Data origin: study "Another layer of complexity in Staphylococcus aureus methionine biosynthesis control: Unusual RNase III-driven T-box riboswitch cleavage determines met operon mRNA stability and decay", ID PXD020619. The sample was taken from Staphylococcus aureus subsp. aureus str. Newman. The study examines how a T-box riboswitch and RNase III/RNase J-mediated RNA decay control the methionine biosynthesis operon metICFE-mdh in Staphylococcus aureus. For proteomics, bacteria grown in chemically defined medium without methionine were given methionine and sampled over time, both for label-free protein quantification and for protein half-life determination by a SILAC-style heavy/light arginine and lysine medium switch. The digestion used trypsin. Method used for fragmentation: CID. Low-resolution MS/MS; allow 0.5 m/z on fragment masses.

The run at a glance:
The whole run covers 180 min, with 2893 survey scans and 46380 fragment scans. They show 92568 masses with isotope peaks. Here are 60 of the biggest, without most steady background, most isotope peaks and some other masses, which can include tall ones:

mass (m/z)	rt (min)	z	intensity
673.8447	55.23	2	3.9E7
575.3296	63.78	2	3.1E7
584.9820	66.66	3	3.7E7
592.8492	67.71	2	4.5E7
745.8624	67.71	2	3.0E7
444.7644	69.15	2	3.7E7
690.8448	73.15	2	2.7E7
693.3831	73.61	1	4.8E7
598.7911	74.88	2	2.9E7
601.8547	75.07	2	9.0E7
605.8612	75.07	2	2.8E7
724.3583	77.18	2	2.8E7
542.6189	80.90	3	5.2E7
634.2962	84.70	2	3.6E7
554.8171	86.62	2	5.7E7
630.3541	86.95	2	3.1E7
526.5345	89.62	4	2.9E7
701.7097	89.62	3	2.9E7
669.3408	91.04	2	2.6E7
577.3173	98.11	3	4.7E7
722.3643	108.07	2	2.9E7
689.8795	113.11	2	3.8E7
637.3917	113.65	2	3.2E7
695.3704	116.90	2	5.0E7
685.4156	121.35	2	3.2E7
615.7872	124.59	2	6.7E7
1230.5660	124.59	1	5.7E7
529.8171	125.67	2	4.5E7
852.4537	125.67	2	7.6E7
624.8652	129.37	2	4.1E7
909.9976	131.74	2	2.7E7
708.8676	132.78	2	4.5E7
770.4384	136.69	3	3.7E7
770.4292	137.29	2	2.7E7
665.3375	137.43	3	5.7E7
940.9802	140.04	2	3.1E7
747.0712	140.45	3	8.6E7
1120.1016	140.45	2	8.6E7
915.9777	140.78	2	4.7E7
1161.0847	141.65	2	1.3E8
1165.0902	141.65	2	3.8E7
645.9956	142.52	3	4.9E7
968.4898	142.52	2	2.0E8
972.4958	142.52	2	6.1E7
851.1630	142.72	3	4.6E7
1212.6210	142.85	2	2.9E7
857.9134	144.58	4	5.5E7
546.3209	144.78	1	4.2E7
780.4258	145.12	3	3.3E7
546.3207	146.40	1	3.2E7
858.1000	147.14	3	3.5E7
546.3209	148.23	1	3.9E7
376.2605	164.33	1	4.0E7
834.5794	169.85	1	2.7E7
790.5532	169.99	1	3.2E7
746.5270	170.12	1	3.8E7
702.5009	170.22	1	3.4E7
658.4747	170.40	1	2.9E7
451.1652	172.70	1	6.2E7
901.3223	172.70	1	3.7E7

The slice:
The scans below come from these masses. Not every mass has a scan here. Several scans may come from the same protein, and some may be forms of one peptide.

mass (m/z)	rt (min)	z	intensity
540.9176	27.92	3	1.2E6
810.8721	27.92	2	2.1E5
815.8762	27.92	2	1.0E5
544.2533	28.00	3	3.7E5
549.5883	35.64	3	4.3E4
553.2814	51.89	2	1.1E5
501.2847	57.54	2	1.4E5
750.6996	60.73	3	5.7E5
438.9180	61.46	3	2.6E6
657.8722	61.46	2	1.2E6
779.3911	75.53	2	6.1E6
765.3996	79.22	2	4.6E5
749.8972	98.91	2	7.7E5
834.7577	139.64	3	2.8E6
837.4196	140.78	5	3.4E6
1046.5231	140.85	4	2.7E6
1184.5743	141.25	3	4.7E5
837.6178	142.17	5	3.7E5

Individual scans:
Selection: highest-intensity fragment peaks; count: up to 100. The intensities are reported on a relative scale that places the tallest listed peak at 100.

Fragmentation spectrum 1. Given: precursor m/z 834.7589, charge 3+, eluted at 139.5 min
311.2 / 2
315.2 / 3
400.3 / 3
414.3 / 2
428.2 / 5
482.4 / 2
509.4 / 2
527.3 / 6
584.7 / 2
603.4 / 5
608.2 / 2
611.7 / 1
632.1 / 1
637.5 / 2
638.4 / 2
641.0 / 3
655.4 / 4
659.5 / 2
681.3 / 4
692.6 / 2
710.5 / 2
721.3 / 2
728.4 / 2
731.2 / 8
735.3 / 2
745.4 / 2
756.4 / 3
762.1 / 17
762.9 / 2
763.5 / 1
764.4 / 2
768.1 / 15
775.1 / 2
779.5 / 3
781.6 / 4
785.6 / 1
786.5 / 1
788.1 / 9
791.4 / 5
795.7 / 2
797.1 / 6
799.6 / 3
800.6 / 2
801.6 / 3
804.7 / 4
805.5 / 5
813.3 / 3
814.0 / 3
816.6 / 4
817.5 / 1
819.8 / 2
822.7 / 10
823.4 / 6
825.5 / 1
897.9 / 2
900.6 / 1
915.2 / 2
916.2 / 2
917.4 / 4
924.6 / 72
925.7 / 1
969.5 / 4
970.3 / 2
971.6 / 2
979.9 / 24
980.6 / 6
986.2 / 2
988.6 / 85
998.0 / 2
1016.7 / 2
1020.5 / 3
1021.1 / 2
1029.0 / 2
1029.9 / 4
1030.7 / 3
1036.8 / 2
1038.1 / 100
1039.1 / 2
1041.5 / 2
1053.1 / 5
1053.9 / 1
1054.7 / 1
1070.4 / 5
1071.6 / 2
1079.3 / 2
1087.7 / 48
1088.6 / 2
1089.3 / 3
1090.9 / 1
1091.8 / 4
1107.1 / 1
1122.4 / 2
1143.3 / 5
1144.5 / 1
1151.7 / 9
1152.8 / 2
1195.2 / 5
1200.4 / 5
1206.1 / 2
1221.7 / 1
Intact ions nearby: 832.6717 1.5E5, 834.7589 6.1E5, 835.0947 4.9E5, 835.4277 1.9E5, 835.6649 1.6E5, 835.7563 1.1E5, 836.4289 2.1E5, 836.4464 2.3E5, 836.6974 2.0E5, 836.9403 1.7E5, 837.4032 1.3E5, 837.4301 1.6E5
Fragment assignments: 603.4 y4, 917.4 y7, 681.3 y11 2+, 788.1 y13 2+, 924.6 y15 2+, 988.6 y16 2+, 1038.1 y17 2+, 1087.7 y18 2+, 1151.7 y19 2+, 768.1 y19 3+, 1195.2 y20 2+, 428.2 b4, 527.3 b5, 655.4 b6, 822.7 y14-H2O 2+, 762.1 y19-H2O 3+, 823.4 b7-H2O, 731.2 y12 2+ or y5, 979.9 y16-NH3 2+ or y16-H2O 2+
Potential peptides:
- ISQVVQWSNVAMEIADKWQNR (confidence 0.99)

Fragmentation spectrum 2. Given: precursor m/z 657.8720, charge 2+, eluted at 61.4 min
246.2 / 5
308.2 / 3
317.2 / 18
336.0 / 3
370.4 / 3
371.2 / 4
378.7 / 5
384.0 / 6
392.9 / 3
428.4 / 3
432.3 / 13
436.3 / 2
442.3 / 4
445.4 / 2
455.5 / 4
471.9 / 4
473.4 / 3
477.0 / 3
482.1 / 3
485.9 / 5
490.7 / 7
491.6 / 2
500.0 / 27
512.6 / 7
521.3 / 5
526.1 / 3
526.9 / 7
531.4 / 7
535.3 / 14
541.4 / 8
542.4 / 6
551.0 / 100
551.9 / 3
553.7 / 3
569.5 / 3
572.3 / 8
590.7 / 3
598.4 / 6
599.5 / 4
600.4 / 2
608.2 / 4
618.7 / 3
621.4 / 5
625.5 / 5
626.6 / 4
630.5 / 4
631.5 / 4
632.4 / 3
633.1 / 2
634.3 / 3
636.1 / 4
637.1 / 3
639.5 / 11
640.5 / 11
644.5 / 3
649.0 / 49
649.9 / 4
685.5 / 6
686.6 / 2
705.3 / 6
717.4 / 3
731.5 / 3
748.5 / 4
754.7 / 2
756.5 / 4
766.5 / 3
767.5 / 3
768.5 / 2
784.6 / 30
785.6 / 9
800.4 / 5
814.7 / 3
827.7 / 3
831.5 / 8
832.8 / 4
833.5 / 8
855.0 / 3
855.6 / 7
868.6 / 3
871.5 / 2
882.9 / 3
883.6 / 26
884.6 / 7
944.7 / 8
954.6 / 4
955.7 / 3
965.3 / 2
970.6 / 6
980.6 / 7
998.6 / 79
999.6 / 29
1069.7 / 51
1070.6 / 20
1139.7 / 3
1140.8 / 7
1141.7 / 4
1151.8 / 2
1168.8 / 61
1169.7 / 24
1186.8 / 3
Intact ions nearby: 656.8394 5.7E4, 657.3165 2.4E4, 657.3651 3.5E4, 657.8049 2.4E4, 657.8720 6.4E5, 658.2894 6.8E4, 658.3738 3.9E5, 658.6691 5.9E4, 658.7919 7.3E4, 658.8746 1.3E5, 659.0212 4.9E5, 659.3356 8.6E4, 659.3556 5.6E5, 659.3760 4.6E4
Fragment assignments: 246.2 y2, 317.2 y3, 432.3 y4, 531.4 y5, 630.5 y6, 717.4 y7, 831.5 y8, 944.7 y9, 551.0 y10 2+, 371.2 b3, 598.4 b5, 685.5 b6, 784.6 b7, 883.6 b8, 998.6 b9, 500.0 b9 2+, 1069.7 b10, 535.3 b10 2+, 1168.8 b11, 766.5 b7-H2O, 767.5 b7-NH3, 980.6 b9-H2O, 1151.8 b11-NH3, 649.0 prec-H2O 2+, 686.6 b6 13C, 785.6 b7 13C, 884.6 b8 13C, 999.6 b9 13C, 1070.6 b10 13C, 1169.7 b11 13C
Potential peptides:
- VDRLNSVVDAVK (confidence 0.99)

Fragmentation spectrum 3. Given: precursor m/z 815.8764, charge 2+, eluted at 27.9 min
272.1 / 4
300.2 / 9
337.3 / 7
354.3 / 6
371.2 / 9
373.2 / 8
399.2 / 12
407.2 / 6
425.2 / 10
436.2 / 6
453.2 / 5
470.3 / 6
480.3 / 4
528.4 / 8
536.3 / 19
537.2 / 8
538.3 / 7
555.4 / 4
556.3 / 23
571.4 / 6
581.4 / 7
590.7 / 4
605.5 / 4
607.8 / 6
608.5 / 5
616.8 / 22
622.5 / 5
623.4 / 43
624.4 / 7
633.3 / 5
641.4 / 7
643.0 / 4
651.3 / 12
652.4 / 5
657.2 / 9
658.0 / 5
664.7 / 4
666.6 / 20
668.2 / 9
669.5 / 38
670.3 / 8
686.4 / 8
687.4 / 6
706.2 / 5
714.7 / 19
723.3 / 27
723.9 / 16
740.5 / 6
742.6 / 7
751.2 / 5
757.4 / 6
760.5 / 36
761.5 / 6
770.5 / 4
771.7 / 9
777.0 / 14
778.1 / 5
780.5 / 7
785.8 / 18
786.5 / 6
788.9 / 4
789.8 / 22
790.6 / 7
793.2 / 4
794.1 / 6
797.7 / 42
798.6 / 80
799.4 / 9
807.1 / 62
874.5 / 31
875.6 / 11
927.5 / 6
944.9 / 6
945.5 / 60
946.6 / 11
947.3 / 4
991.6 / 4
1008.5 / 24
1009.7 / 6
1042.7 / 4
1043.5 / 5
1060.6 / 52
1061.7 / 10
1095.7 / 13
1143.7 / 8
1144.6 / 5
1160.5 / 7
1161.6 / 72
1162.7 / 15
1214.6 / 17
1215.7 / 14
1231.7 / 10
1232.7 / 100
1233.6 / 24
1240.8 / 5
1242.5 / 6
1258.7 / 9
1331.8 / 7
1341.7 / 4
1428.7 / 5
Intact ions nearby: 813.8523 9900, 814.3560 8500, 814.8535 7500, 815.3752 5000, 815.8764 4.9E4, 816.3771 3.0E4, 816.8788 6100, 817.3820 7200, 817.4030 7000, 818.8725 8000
Fragment assignments: 373.2 y3, 536.3 y4, 623.4 y5, 760.5 y6, 874.5 y7, 945.5 y8, 1060.6 y9, 1161.6 y10, 581.4 y10 2+, 1232.7 y11, 1331.8 y12, 666.6 y12 2+, 780.5 y14 2+, 300.2 b3, 399.2 b4, 470.3 b5, 571.4 b6, 686.4 b7, 757.4 b8, 1008.5 b10, 1095.7 b11, 1258.7 b12, 605.5 y5-H2O, 927.5 y8-H2O, 1043.5 y9-NH3, 1143.7 y10-H2O, 1214.6 y11-H2O, 771.7 y14-H2O 2+, 453.2 b5-NH3, 740.5 b8-NH3, 991.6 b10-NH3, 1341.7 b13-H2O, 371.2 a4, 807.1 prec-H2O 2+, 537.2 y4 13C, 624.4 y5 13C, 761.5 y6 13C, 875.6 y7 13C, 946.6 y8 13C, 1009.7 b10 13C, 1061.7 y9 13C, 1162.7 y10 13C, 1233.6 y11 13C
Potential peptides:
- ANNVATDANHSYTSR(+10) (confidence 0.99)

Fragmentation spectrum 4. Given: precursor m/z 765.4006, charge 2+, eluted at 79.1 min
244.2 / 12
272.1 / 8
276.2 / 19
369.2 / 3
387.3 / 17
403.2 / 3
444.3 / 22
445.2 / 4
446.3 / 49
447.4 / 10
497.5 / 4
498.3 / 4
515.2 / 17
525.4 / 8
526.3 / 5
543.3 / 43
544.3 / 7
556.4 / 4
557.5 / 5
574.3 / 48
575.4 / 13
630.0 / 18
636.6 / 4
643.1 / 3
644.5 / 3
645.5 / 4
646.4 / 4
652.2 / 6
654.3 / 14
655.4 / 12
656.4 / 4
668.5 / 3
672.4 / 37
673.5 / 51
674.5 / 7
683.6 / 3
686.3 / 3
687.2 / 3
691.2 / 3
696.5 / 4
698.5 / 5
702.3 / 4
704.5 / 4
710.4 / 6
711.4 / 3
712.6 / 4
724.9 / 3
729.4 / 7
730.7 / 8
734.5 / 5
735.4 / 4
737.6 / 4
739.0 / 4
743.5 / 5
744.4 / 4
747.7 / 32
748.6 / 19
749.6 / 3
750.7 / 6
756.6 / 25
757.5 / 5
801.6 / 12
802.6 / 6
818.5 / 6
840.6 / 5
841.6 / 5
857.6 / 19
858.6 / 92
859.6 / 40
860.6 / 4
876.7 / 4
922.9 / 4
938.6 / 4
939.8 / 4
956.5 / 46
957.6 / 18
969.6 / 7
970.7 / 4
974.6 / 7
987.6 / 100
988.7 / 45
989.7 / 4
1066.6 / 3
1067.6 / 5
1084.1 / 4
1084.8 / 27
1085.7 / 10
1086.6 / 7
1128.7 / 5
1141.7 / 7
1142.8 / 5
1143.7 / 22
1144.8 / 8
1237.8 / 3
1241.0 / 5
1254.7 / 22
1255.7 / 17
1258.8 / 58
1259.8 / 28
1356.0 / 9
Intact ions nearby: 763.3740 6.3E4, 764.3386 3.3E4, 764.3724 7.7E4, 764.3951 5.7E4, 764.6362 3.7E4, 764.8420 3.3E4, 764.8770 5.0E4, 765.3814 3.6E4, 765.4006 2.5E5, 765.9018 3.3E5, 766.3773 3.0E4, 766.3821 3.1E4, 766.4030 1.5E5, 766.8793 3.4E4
Fragment assignments: 276.2 y2, 446.3 y4, 574.3 y5, 673.5 y6, 801.6 y7, 858.6 y8, 987.6 y9, 1143.7 y11, 1258.8 y12, 630.0 y12 2+, 387.3 b3, 444.3 b4, 543.3 b5, 672.4 b6, 729.4 b7, 857.6 b8, 956.5 b9, 1141.7 b11, 1254.7 b12, 556.4 y5-H2O, 557.5 y5-NH3, 969.6 y9-H2O, 369.2 b3-H2O, 525.4 b5-H2O, 654.3 b6-H2O, 938.6 b9-H2O, 1066.6 b10-H2O, 1067.6 b10-NH3, 244.2 a2, 756.6 prec-H2O 2+, 445.2 b4 13C, 447.4 y4 13C, 544.3 b5 13C, 575.4 y5 13C, 674.5 y6 13C, 802.6 y7 13C, 859.6 y8 13C, 957.6 b9 13C, 970.7 y9-H2O 13C, 988.7 y9 13C, 1142.8 b11 13C, 1144.8 y11 13C, 1255.7 b12 13C, 1259.8 y12 13C
Potential peptides:
- (cam)-TLDGVEGQVQGITR (confidence 0.85)
- something else (confidence 0.15)

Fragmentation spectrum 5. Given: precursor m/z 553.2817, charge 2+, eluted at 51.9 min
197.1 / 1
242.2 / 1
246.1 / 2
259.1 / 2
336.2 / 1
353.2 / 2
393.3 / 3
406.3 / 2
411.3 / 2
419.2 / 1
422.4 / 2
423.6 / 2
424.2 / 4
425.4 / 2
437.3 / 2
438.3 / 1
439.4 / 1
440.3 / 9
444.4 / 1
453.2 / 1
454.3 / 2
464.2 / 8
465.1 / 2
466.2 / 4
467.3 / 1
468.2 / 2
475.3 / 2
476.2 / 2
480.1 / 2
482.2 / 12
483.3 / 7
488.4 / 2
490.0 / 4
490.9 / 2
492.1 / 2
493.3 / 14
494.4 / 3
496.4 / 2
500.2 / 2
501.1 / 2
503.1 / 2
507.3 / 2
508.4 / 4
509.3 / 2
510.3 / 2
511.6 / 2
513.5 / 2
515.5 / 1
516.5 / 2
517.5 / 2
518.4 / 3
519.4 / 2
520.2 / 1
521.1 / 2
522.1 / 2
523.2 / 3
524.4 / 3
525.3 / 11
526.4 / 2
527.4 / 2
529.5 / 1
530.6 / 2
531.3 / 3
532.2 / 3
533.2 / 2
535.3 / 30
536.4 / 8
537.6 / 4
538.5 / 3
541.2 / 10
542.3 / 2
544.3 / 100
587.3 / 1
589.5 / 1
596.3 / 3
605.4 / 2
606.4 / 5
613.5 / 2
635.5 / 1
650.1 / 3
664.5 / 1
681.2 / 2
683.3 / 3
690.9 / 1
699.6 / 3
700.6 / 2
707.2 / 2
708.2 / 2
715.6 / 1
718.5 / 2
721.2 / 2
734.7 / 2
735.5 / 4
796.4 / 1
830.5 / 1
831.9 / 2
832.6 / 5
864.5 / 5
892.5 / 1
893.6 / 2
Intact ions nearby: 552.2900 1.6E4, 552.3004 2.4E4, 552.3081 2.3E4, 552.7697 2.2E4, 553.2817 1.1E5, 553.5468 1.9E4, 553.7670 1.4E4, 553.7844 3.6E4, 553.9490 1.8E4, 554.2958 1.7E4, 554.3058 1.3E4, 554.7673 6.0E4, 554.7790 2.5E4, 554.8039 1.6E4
Fragment assignments: 406.3 y3, 493.3 y4, 606.4 y5, 735.5 y6, 864.5 y7, 475.3 y4-H2O, 353.2 b3-H2O, 482.2 b4-H2O, 596.3 b5-NH3, 683.3 b6-NH3, 544.3 prec-H2O 2+, 494.4 y4 13C
Potential peptides:
- QIEELSMQK (confidence 0.85)
- something else (confidence 0.15)

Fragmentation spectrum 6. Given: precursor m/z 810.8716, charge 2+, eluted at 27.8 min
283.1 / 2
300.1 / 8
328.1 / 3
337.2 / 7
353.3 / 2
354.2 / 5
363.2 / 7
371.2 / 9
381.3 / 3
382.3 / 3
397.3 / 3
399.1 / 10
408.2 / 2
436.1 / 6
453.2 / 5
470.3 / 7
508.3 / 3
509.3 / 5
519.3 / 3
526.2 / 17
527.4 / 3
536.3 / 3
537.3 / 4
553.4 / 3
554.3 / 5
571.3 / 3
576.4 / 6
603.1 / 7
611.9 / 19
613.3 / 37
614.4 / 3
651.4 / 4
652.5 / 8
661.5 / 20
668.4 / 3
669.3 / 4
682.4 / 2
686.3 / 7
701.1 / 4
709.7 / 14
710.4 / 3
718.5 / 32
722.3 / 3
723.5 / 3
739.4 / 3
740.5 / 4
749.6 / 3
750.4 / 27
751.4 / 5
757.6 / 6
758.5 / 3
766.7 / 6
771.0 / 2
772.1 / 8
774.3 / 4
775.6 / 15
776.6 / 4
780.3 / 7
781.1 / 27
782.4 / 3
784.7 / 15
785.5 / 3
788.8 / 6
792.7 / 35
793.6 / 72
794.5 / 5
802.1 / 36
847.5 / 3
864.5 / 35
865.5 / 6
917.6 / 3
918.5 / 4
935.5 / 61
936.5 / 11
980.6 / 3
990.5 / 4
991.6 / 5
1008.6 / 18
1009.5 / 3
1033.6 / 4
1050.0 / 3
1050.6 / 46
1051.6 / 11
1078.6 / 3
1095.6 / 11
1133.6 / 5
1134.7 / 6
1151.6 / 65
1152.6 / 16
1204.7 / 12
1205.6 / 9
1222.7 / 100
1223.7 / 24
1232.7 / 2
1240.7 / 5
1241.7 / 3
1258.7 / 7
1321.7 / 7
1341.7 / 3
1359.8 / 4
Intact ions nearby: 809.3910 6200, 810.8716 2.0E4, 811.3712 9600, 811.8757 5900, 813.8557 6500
Against scan 3, this peptide measures about 10.01 Da lighter. Recurring here: that scan's b4, b5, b6, b7, b10, b11 and b12. Shifted by that mass: scan 3's y5 to 613.3, y6 to 750.4, y7 to 864.5, y8 to 935.5, y9 to 1050.6.
Fragment assignments: 613.3 y5, 750.4 y6, 864.5 y7, 935.5 y8, 1050.6 y9, 1151.6 y10, 1222.7 y11, 611.9 y11 2+, 1321.7 y12, 661.5 y12 2+, 718.5 y13 2+, 775.6 y14 2+, 399.1 b4, 470.3 b5, 571.3 b6, 686.3 b7, 1008.6 b10, 1095.6 b11, 1258.7 b12, 1359.8 b13, 508.3 y4-H2O, 509.3 y4-NH3, 847.5 y7-NH3, 918.5 y8-NH3, 1033.6 y9-NH3, 1133.6 y10-H2O, 1204.7 y11-H2O, 709.7 y13-H2O 2+, 381.3 b4-H2O, 453.2 b5-NH3, 553.4 b6-H2O, 554.3 b6-NH3, 668.4 b7-H2O, 669.3 b7-NH3, 739.4 b8-H2O, 740.5 b8-NH3, 990.5 b10-H2O, 991.6 b10-NH3, 1078.6 b11-NH3, 1240.7 b12-H2O, 1341.7 b13-H2O, 371.2 a4, 526.2 y4 or y9 2+, 802.1 prec-H2O 2+, 614.4 y5 13C, 751.4 y6 13C, 865.5 y7 13C, 936.5 y8 13C, 1009.5 b10 13C, 1051.6 y9 13C, 1152.6 y10 13C, 1223.7 y11 13C
Potential peptides:
- ANNVATDANHSYTSR (confidence 0.99)

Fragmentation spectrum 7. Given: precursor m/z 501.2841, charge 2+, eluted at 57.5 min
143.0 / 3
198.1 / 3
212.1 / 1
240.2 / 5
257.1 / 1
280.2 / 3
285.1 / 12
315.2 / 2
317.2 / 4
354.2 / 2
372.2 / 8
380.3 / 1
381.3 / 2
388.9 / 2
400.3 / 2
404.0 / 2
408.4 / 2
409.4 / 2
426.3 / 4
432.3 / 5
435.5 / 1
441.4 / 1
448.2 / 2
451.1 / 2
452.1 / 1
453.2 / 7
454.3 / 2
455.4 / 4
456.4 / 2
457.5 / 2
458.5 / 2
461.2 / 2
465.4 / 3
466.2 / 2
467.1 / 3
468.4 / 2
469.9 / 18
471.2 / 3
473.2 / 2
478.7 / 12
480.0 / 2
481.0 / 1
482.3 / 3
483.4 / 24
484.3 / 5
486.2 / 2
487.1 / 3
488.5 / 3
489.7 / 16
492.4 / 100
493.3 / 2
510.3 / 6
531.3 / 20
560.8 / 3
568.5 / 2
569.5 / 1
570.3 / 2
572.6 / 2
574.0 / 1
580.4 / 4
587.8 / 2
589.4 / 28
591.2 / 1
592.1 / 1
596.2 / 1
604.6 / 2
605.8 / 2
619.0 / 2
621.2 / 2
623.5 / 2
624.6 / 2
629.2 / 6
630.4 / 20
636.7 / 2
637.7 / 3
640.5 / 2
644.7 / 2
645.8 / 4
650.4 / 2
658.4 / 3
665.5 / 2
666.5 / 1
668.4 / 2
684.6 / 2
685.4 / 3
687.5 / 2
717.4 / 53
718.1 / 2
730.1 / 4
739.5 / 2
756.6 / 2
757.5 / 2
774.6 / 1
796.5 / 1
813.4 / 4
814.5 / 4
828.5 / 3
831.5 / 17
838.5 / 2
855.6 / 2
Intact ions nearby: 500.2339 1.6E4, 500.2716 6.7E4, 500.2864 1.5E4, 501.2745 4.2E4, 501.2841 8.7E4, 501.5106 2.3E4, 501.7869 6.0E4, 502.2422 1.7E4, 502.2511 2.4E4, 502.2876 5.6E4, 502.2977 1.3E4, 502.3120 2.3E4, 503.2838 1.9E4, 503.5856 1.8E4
Compared with scan 2, this peptide measures about 313.18 Da lighter. Recurring here: scan 2's y3, y4, y5, y6, y7 and y8. Shifted by that mass: scan 2's b5 to 285.1 (b2 here), b6 to 372.2 (b3 here), b7 to 471.2 (b4 here), b9 to 685.4 (b6 here).
Fragment assignments: 317.2 y3, 432.3 y4, 531.3 y5, 630.4 y6, 717.4 y7, 831.5 y8, 285.1 b2, 372.2 b3, 471.2 b4, 685.4 b6, 813.4 y8-H2O, 453.2 b4-H2O, 838.5 b8-NH3, 143.0 a1, 492.4 prec-H2O 2+
Potential peptides:
- (cam)-LNSVVDAVK (confidence 0.80)
- something else (confidence 0.20)

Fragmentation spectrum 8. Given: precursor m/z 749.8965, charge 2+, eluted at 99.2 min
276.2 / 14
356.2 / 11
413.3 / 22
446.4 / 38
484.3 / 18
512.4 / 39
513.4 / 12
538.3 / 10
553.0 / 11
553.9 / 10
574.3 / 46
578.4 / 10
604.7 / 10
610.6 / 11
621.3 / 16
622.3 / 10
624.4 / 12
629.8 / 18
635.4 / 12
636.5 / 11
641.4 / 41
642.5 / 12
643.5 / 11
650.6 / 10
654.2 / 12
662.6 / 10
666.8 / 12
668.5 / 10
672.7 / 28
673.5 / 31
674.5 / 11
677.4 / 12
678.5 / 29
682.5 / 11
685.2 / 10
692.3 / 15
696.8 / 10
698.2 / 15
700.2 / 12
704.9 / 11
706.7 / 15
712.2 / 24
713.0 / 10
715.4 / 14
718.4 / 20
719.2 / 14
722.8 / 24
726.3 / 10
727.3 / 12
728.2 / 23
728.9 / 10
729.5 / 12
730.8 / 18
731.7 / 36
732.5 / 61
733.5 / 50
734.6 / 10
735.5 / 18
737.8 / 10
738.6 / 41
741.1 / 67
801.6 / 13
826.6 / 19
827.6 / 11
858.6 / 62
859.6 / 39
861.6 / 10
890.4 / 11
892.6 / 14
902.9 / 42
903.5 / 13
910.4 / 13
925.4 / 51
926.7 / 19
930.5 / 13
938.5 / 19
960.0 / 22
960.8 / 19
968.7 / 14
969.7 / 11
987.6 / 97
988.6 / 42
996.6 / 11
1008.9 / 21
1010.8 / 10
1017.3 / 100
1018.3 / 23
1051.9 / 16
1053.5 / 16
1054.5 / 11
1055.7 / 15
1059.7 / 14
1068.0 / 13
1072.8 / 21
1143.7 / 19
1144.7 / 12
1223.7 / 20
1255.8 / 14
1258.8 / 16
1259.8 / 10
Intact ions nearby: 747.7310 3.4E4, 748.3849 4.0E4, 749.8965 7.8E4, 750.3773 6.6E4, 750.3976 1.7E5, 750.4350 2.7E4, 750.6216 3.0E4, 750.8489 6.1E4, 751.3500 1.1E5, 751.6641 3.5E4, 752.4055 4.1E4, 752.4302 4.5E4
Compared with scan 4, this peptide measures about 31.01 Da lighter. Shared peaks include scan 4's y4, y5, y6, y7, y8, y9, y11 and y12. Shifted by that mass: scan 4's b3 to 356.2, b4 to 413.3, b5 to 512.4, b6 to 641.4, b8 to 826.6.
Fragment assignments: 276.2 y2, 446.4 y4, 574.3 y5, 673.5 y6, 801.6 y7, 858.6 y8, 987.6 y9, 1143.7 y11, 1258.8 y12, 356.2 b3, 413.3 b4, 512.4 b5, 641.4 b6, 826.6 b8, 925.4 b9, 1053.5 b10, 1223.7 b12, 484.3 a5, 741.1 prec-H2O 2+, 513.4 b5 13C, 642.5 b6 13C, 674.5 y6 13C, 827.6 b8 13C, 859.6 y8 13C, 988.6 y9 13C, 1054.5 b10 13C, 1144.7 y11 13C, 1259.8 y12 13C
Potential peptides:
- (+26)-TLDGVEGQVQGITR (confidence 0.90)

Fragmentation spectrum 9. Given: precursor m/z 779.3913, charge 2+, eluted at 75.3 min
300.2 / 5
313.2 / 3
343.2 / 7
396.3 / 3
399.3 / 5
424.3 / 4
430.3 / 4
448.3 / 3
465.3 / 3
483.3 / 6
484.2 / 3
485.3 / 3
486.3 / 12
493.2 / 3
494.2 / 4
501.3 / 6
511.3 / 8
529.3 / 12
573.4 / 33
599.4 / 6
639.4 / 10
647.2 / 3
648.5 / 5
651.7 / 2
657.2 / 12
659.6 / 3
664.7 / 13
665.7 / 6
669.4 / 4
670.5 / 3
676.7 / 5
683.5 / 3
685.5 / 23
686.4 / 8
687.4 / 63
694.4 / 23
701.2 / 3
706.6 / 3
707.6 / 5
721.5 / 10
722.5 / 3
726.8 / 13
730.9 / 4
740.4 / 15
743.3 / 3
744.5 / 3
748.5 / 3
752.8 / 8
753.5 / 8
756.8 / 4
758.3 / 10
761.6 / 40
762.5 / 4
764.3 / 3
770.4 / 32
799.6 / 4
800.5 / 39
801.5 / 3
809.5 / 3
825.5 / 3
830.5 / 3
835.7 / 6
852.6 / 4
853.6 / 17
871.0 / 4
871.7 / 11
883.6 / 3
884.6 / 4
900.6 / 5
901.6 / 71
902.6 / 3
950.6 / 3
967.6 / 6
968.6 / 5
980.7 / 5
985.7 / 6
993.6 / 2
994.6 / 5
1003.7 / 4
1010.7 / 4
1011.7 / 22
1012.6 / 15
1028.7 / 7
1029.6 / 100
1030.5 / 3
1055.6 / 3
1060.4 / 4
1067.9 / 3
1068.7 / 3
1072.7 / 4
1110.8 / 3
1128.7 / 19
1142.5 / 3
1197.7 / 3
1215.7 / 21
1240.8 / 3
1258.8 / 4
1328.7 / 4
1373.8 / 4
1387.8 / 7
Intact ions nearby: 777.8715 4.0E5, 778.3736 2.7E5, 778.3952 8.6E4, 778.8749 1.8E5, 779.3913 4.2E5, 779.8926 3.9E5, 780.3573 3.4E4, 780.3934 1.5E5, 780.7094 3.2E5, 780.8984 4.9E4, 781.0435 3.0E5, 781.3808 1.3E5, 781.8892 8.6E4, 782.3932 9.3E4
Fragment assignments: 300.2 y2, 399.3 y3, 486.3 y4, 573.4 y5, 687.4 y6, 800.5 y7, 901.6 y8, 1029.6 y9, 1128.7 y10, 1215.7 y11, 1387.8 y13, 694.4 y13 2+, 343.2 b4, 430.3 b5, 529.3 b6, 758.3 b8, 871.7 b9, 985.7 b10, 1072.7 b11, 1258.8 b13, 1373.8 b14, 669.4 y6-H2O, 883.6 y8-H2O, 884.6 y8-NH3, 1011.7 y9-H2O, 1197.7 y11-H2O, 685.5 y13-H2O 2+, 511.3 b6-H2O, 639.4 b7-H2O, 740.4 b8-H2O, 853.6 b9-H2O, 967.6 b10-H2O, 1055.6 b11-NH3, 1142.5 b12-NH3, 501.3 a6, 770.4 prec-H2O 2+, 801.5 y7 13C, 902.6 y8 13C, 1030.5 y9 13C
Potential peptides:
- GIGDSVQTLNSSVDR(+10) (confidence 0.99)

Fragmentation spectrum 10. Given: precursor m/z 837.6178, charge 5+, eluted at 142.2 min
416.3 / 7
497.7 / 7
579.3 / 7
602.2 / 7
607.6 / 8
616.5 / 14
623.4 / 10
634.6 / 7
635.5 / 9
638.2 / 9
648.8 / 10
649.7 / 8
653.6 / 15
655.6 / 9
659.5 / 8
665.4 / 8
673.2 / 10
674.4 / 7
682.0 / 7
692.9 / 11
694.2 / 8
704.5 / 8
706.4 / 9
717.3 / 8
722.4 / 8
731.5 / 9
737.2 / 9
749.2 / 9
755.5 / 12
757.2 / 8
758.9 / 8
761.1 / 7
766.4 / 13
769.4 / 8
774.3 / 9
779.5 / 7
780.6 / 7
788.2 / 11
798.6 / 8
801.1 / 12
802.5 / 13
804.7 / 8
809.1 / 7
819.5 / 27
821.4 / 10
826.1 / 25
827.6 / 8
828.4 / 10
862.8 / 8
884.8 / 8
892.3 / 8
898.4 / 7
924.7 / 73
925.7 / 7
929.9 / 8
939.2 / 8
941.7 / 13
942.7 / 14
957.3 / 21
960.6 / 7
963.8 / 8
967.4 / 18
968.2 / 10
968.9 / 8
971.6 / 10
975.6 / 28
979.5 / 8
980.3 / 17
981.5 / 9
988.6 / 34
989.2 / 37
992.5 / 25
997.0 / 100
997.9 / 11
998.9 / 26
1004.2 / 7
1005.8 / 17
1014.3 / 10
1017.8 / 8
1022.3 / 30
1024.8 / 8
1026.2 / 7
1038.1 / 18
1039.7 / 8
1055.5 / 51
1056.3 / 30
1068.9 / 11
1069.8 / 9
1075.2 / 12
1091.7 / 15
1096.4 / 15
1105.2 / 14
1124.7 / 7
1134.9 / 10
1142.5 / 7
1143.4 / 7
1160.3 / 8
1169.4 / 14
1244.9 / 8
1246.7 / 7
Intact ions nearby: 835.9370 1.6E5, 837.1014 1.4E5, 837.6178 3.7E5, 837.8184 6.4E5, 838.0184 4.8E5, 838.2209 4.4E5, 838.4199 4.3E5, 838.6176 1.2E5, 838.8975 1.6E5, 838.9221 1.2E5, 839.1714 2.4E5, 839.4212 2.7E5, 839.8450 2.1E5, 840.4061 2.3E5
Fragment assignments: 731.5 y5, 924.7 y15 2+, 988.6 y16 2+, 1055.5 b19 2+, 1105.2 b20 2+, 828.4 y6-H2O, 997.0 y25 3+ or b18-H2O 2+
Potential peptides:
- VTNSITHN(deam)ISQNEDKISQVVQWSNVAMEIADKWQNR (confidence 0.30)
- VTNSITHNISQN(deam)EDKISQVVQWSNVAMEIADKWQNR (confidence 0.20)
- VTN(deam)SITHNISQNEDKISQVVQWSNVAMEIADKWQNR (confidence 0.15)
- VTNSITHNISQ(deam)NEDKISQVVQWSNVAMEIADKWQNR (confidence 0.05)
- something else (confidence 0.30)
The peaks do not settle the modification site.

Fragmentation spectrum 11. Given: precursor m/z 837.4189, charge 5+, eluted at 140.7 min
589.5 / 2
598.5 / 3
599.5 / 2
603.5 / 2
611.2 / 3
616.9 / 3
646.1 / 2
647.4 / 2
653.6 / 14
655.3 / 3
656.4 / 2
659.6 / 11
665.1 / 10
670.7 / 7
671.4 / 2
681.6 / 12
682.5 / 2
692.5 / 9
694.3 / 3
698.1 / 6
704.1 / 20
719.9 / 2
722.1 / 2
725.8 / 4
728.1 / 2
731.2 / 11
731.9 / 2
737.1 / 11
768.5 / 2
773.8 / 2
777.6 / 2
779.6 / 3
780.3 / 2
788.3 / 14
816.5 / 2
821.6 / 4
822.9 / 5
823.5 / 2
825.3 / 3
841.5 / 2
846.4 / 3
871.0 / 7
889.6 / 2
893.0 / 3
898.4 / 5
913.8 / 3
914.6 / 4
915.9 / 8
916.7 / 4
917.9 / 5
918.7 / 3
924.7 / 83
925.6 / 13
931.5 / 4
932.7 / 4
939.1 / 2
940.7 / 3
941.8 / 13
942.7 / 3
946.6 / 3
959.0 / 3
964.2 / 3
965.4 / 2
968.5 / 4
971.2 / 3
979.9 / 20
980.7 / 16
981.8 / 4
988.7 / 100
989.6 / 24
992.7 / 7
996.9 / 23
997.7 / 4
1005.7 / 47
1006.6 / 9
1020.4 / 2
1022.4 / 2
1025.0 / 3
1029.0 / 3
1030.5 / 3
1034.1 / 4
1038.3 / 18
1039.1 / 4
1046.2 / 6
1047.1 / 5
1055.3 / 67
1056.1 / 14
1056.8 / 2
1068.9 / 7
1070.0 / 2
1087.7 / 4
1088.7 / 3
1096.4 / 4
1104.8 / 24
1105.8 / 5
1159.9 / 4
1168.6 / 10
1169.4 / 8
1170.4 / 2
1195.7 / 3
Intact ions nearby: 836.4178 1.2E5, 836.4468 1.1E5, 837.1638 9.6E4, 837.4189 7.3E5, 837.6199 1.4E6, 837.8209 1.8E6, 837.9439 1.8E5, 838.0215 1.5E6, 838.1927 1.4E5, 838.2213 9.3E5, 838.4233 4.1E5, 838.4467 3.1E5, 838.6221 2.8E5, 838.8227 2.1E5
Relative to scan 1, this peptide measures about 1680.80 Da heavier. Recurring here: that scan's y11 2+, y15 2+, y16 2+ and y17 2+.
Fragment assignments: 846.4 y6, 1030.5 y8, 681.6 y11 2+, 924.7 y15 2+, 988.7 y16 2+, 1038.3 y17 2+, 1005.7 b18 2+, 1055.3 b19 2+, 704.1 b19 3+, 1104.8 b20 2+, 737.1 b20 3+, 1168.6 b21 2+, 941.8 b17 2+ or b25 3+
Potential peptides:
- VTNSITHNISQNEDKISQVVQWSNVAMEIADKWQNR (confidence 0.99)

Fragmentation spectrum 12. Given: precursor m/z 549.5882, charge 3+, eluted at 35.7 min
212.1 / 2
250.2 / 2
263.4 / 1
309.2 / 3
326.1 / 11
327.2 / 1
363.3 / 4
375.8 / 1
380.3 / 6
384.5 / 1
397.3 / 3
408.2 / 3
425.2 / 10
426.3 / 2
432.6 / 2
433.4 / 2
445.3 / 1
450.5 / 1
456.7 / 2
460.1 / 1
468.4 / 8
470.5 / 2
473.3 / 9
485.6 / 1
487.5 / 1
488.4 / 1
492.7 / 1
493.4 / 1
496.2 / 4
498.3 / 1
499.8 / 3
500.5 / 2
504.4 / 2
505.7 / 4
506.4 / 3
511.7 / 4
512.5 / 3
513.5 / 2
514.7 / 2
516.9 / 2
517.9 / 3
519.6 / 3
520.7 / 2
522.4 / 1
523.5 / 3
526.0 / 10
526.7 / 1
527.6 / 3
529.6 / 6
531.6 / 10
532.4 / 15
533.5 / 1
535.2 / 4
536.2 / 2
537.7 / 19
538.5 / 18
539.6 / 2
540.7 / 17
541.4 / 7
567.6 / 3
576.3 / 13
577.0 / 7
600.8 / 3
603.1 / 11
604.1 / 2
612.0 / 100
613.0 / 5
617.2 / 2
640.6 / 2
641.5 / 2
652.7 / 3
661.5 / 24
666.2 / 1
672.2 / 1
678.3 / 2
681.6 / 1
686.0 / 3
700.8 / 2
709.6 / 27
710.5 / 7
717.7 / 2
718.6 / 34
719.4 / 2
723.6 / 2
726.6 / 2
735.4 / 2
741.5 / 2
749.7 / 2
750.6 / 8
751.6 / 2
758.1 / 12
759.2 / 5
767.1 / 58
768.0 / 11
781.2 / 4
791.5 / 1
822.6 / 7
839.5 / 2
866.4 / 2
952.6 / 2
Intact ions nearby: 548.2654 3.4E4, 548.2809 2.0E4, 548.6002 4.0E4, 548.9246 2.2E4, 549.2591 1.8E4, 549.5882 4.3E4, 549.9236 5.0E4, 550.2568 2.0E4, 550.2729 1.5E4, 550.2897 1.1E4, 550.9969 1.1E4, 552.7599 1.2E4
Compared with scan 6, this peptide measures about 26.01 Da heavier. Recurring here: scan 6's y11 2+, y12 2+ and y13 2+. Moved by the same mass: that scan's b4 to 425.2, b5 to 496.2.
Fragment assignments: 363.3 y3, 468.4 y8 2+, 526.0 y9 2+, 576.3 y10 2+, 612.0 y11 2+, 661.5 y12 2+, 718.6 y13 2+, 212.1 b2, 326.1 b3, 425.2 b4, 496.2 b5, 603.1 y11-H2O 2+, 709.6 y13-H2O 2+, 426.3 b4 13C
Potential peptides:
- (+26)-ANNVATDANHSYTSR (confidence 0.80)
- something else (confidence 0.20)

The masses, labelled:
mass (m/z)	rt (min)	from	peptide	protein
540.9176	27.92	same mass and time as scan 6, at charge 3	ANNVATDANHSYTSR	SAV1739
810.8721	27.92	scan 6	ANNVATDANHSYTSR	SAV1739
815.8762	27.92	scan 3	ANNVATDANHSYTSR(+10)	SAV1739
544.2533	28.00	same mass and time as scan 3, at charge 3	ANNVATDANHSYTSR(+10)	SAV1739
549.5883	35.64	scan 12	(+26)-ANNVATDANHSYTSR (uncertain)	SAV1739, if the peptide is right
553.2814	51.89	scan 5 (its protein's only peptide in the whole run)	QIEELSMQK	Uncharacterized protein (A0A0H3K9G6) (rests on one peptide)
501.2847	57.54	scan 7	(cam)-LNSVVDAVK (uncertain)	SAV1739, if the peptide is right
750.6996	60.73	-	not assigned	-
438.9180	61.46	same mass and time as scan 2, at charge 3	VDRLNSVVDAVK	SAV1739
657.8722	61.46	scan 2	VDRLNSVVDAVK	SAV1739
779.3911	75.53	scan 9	GIGDSVQTLNSSVDR(+10)	SAV1739
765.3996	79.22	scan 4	(cam)-TLDGVEGQVQGITR	SAV1739
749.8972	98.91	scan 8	(+26)-TLDGVEGQVQGITR	SAV1739
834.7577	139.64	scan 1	ISQVVQWSNVAMEIADKWQNR	SAV1739
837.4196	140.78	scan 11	VTNSITHNISQNEDKISQVVQWSNVAMEIADKWQNR	SAV1739
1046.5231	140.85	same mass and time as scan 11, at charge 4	VTNSITHNISQNEDKISQVVQWSNVAMEIADKWQNR	SAV1739
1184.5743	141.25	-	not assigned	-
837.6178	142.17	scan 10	VTNSITHN(deam)ISQNEDKISQVVQWSNVAMEIADKWQNR (only a guess)	SAV1739, if the peptide is right

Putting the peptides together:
- Scans 1, 2, 3, 4, 6, 8, 9 and 11: 6 peptides of UPF0478 protein SAV1739 (SAV1739, Q99TC5). These scans cover residues 40-53, 73-135 and 146-160 of its 163 residues. Scans 7, 10 and 12 may belong here too.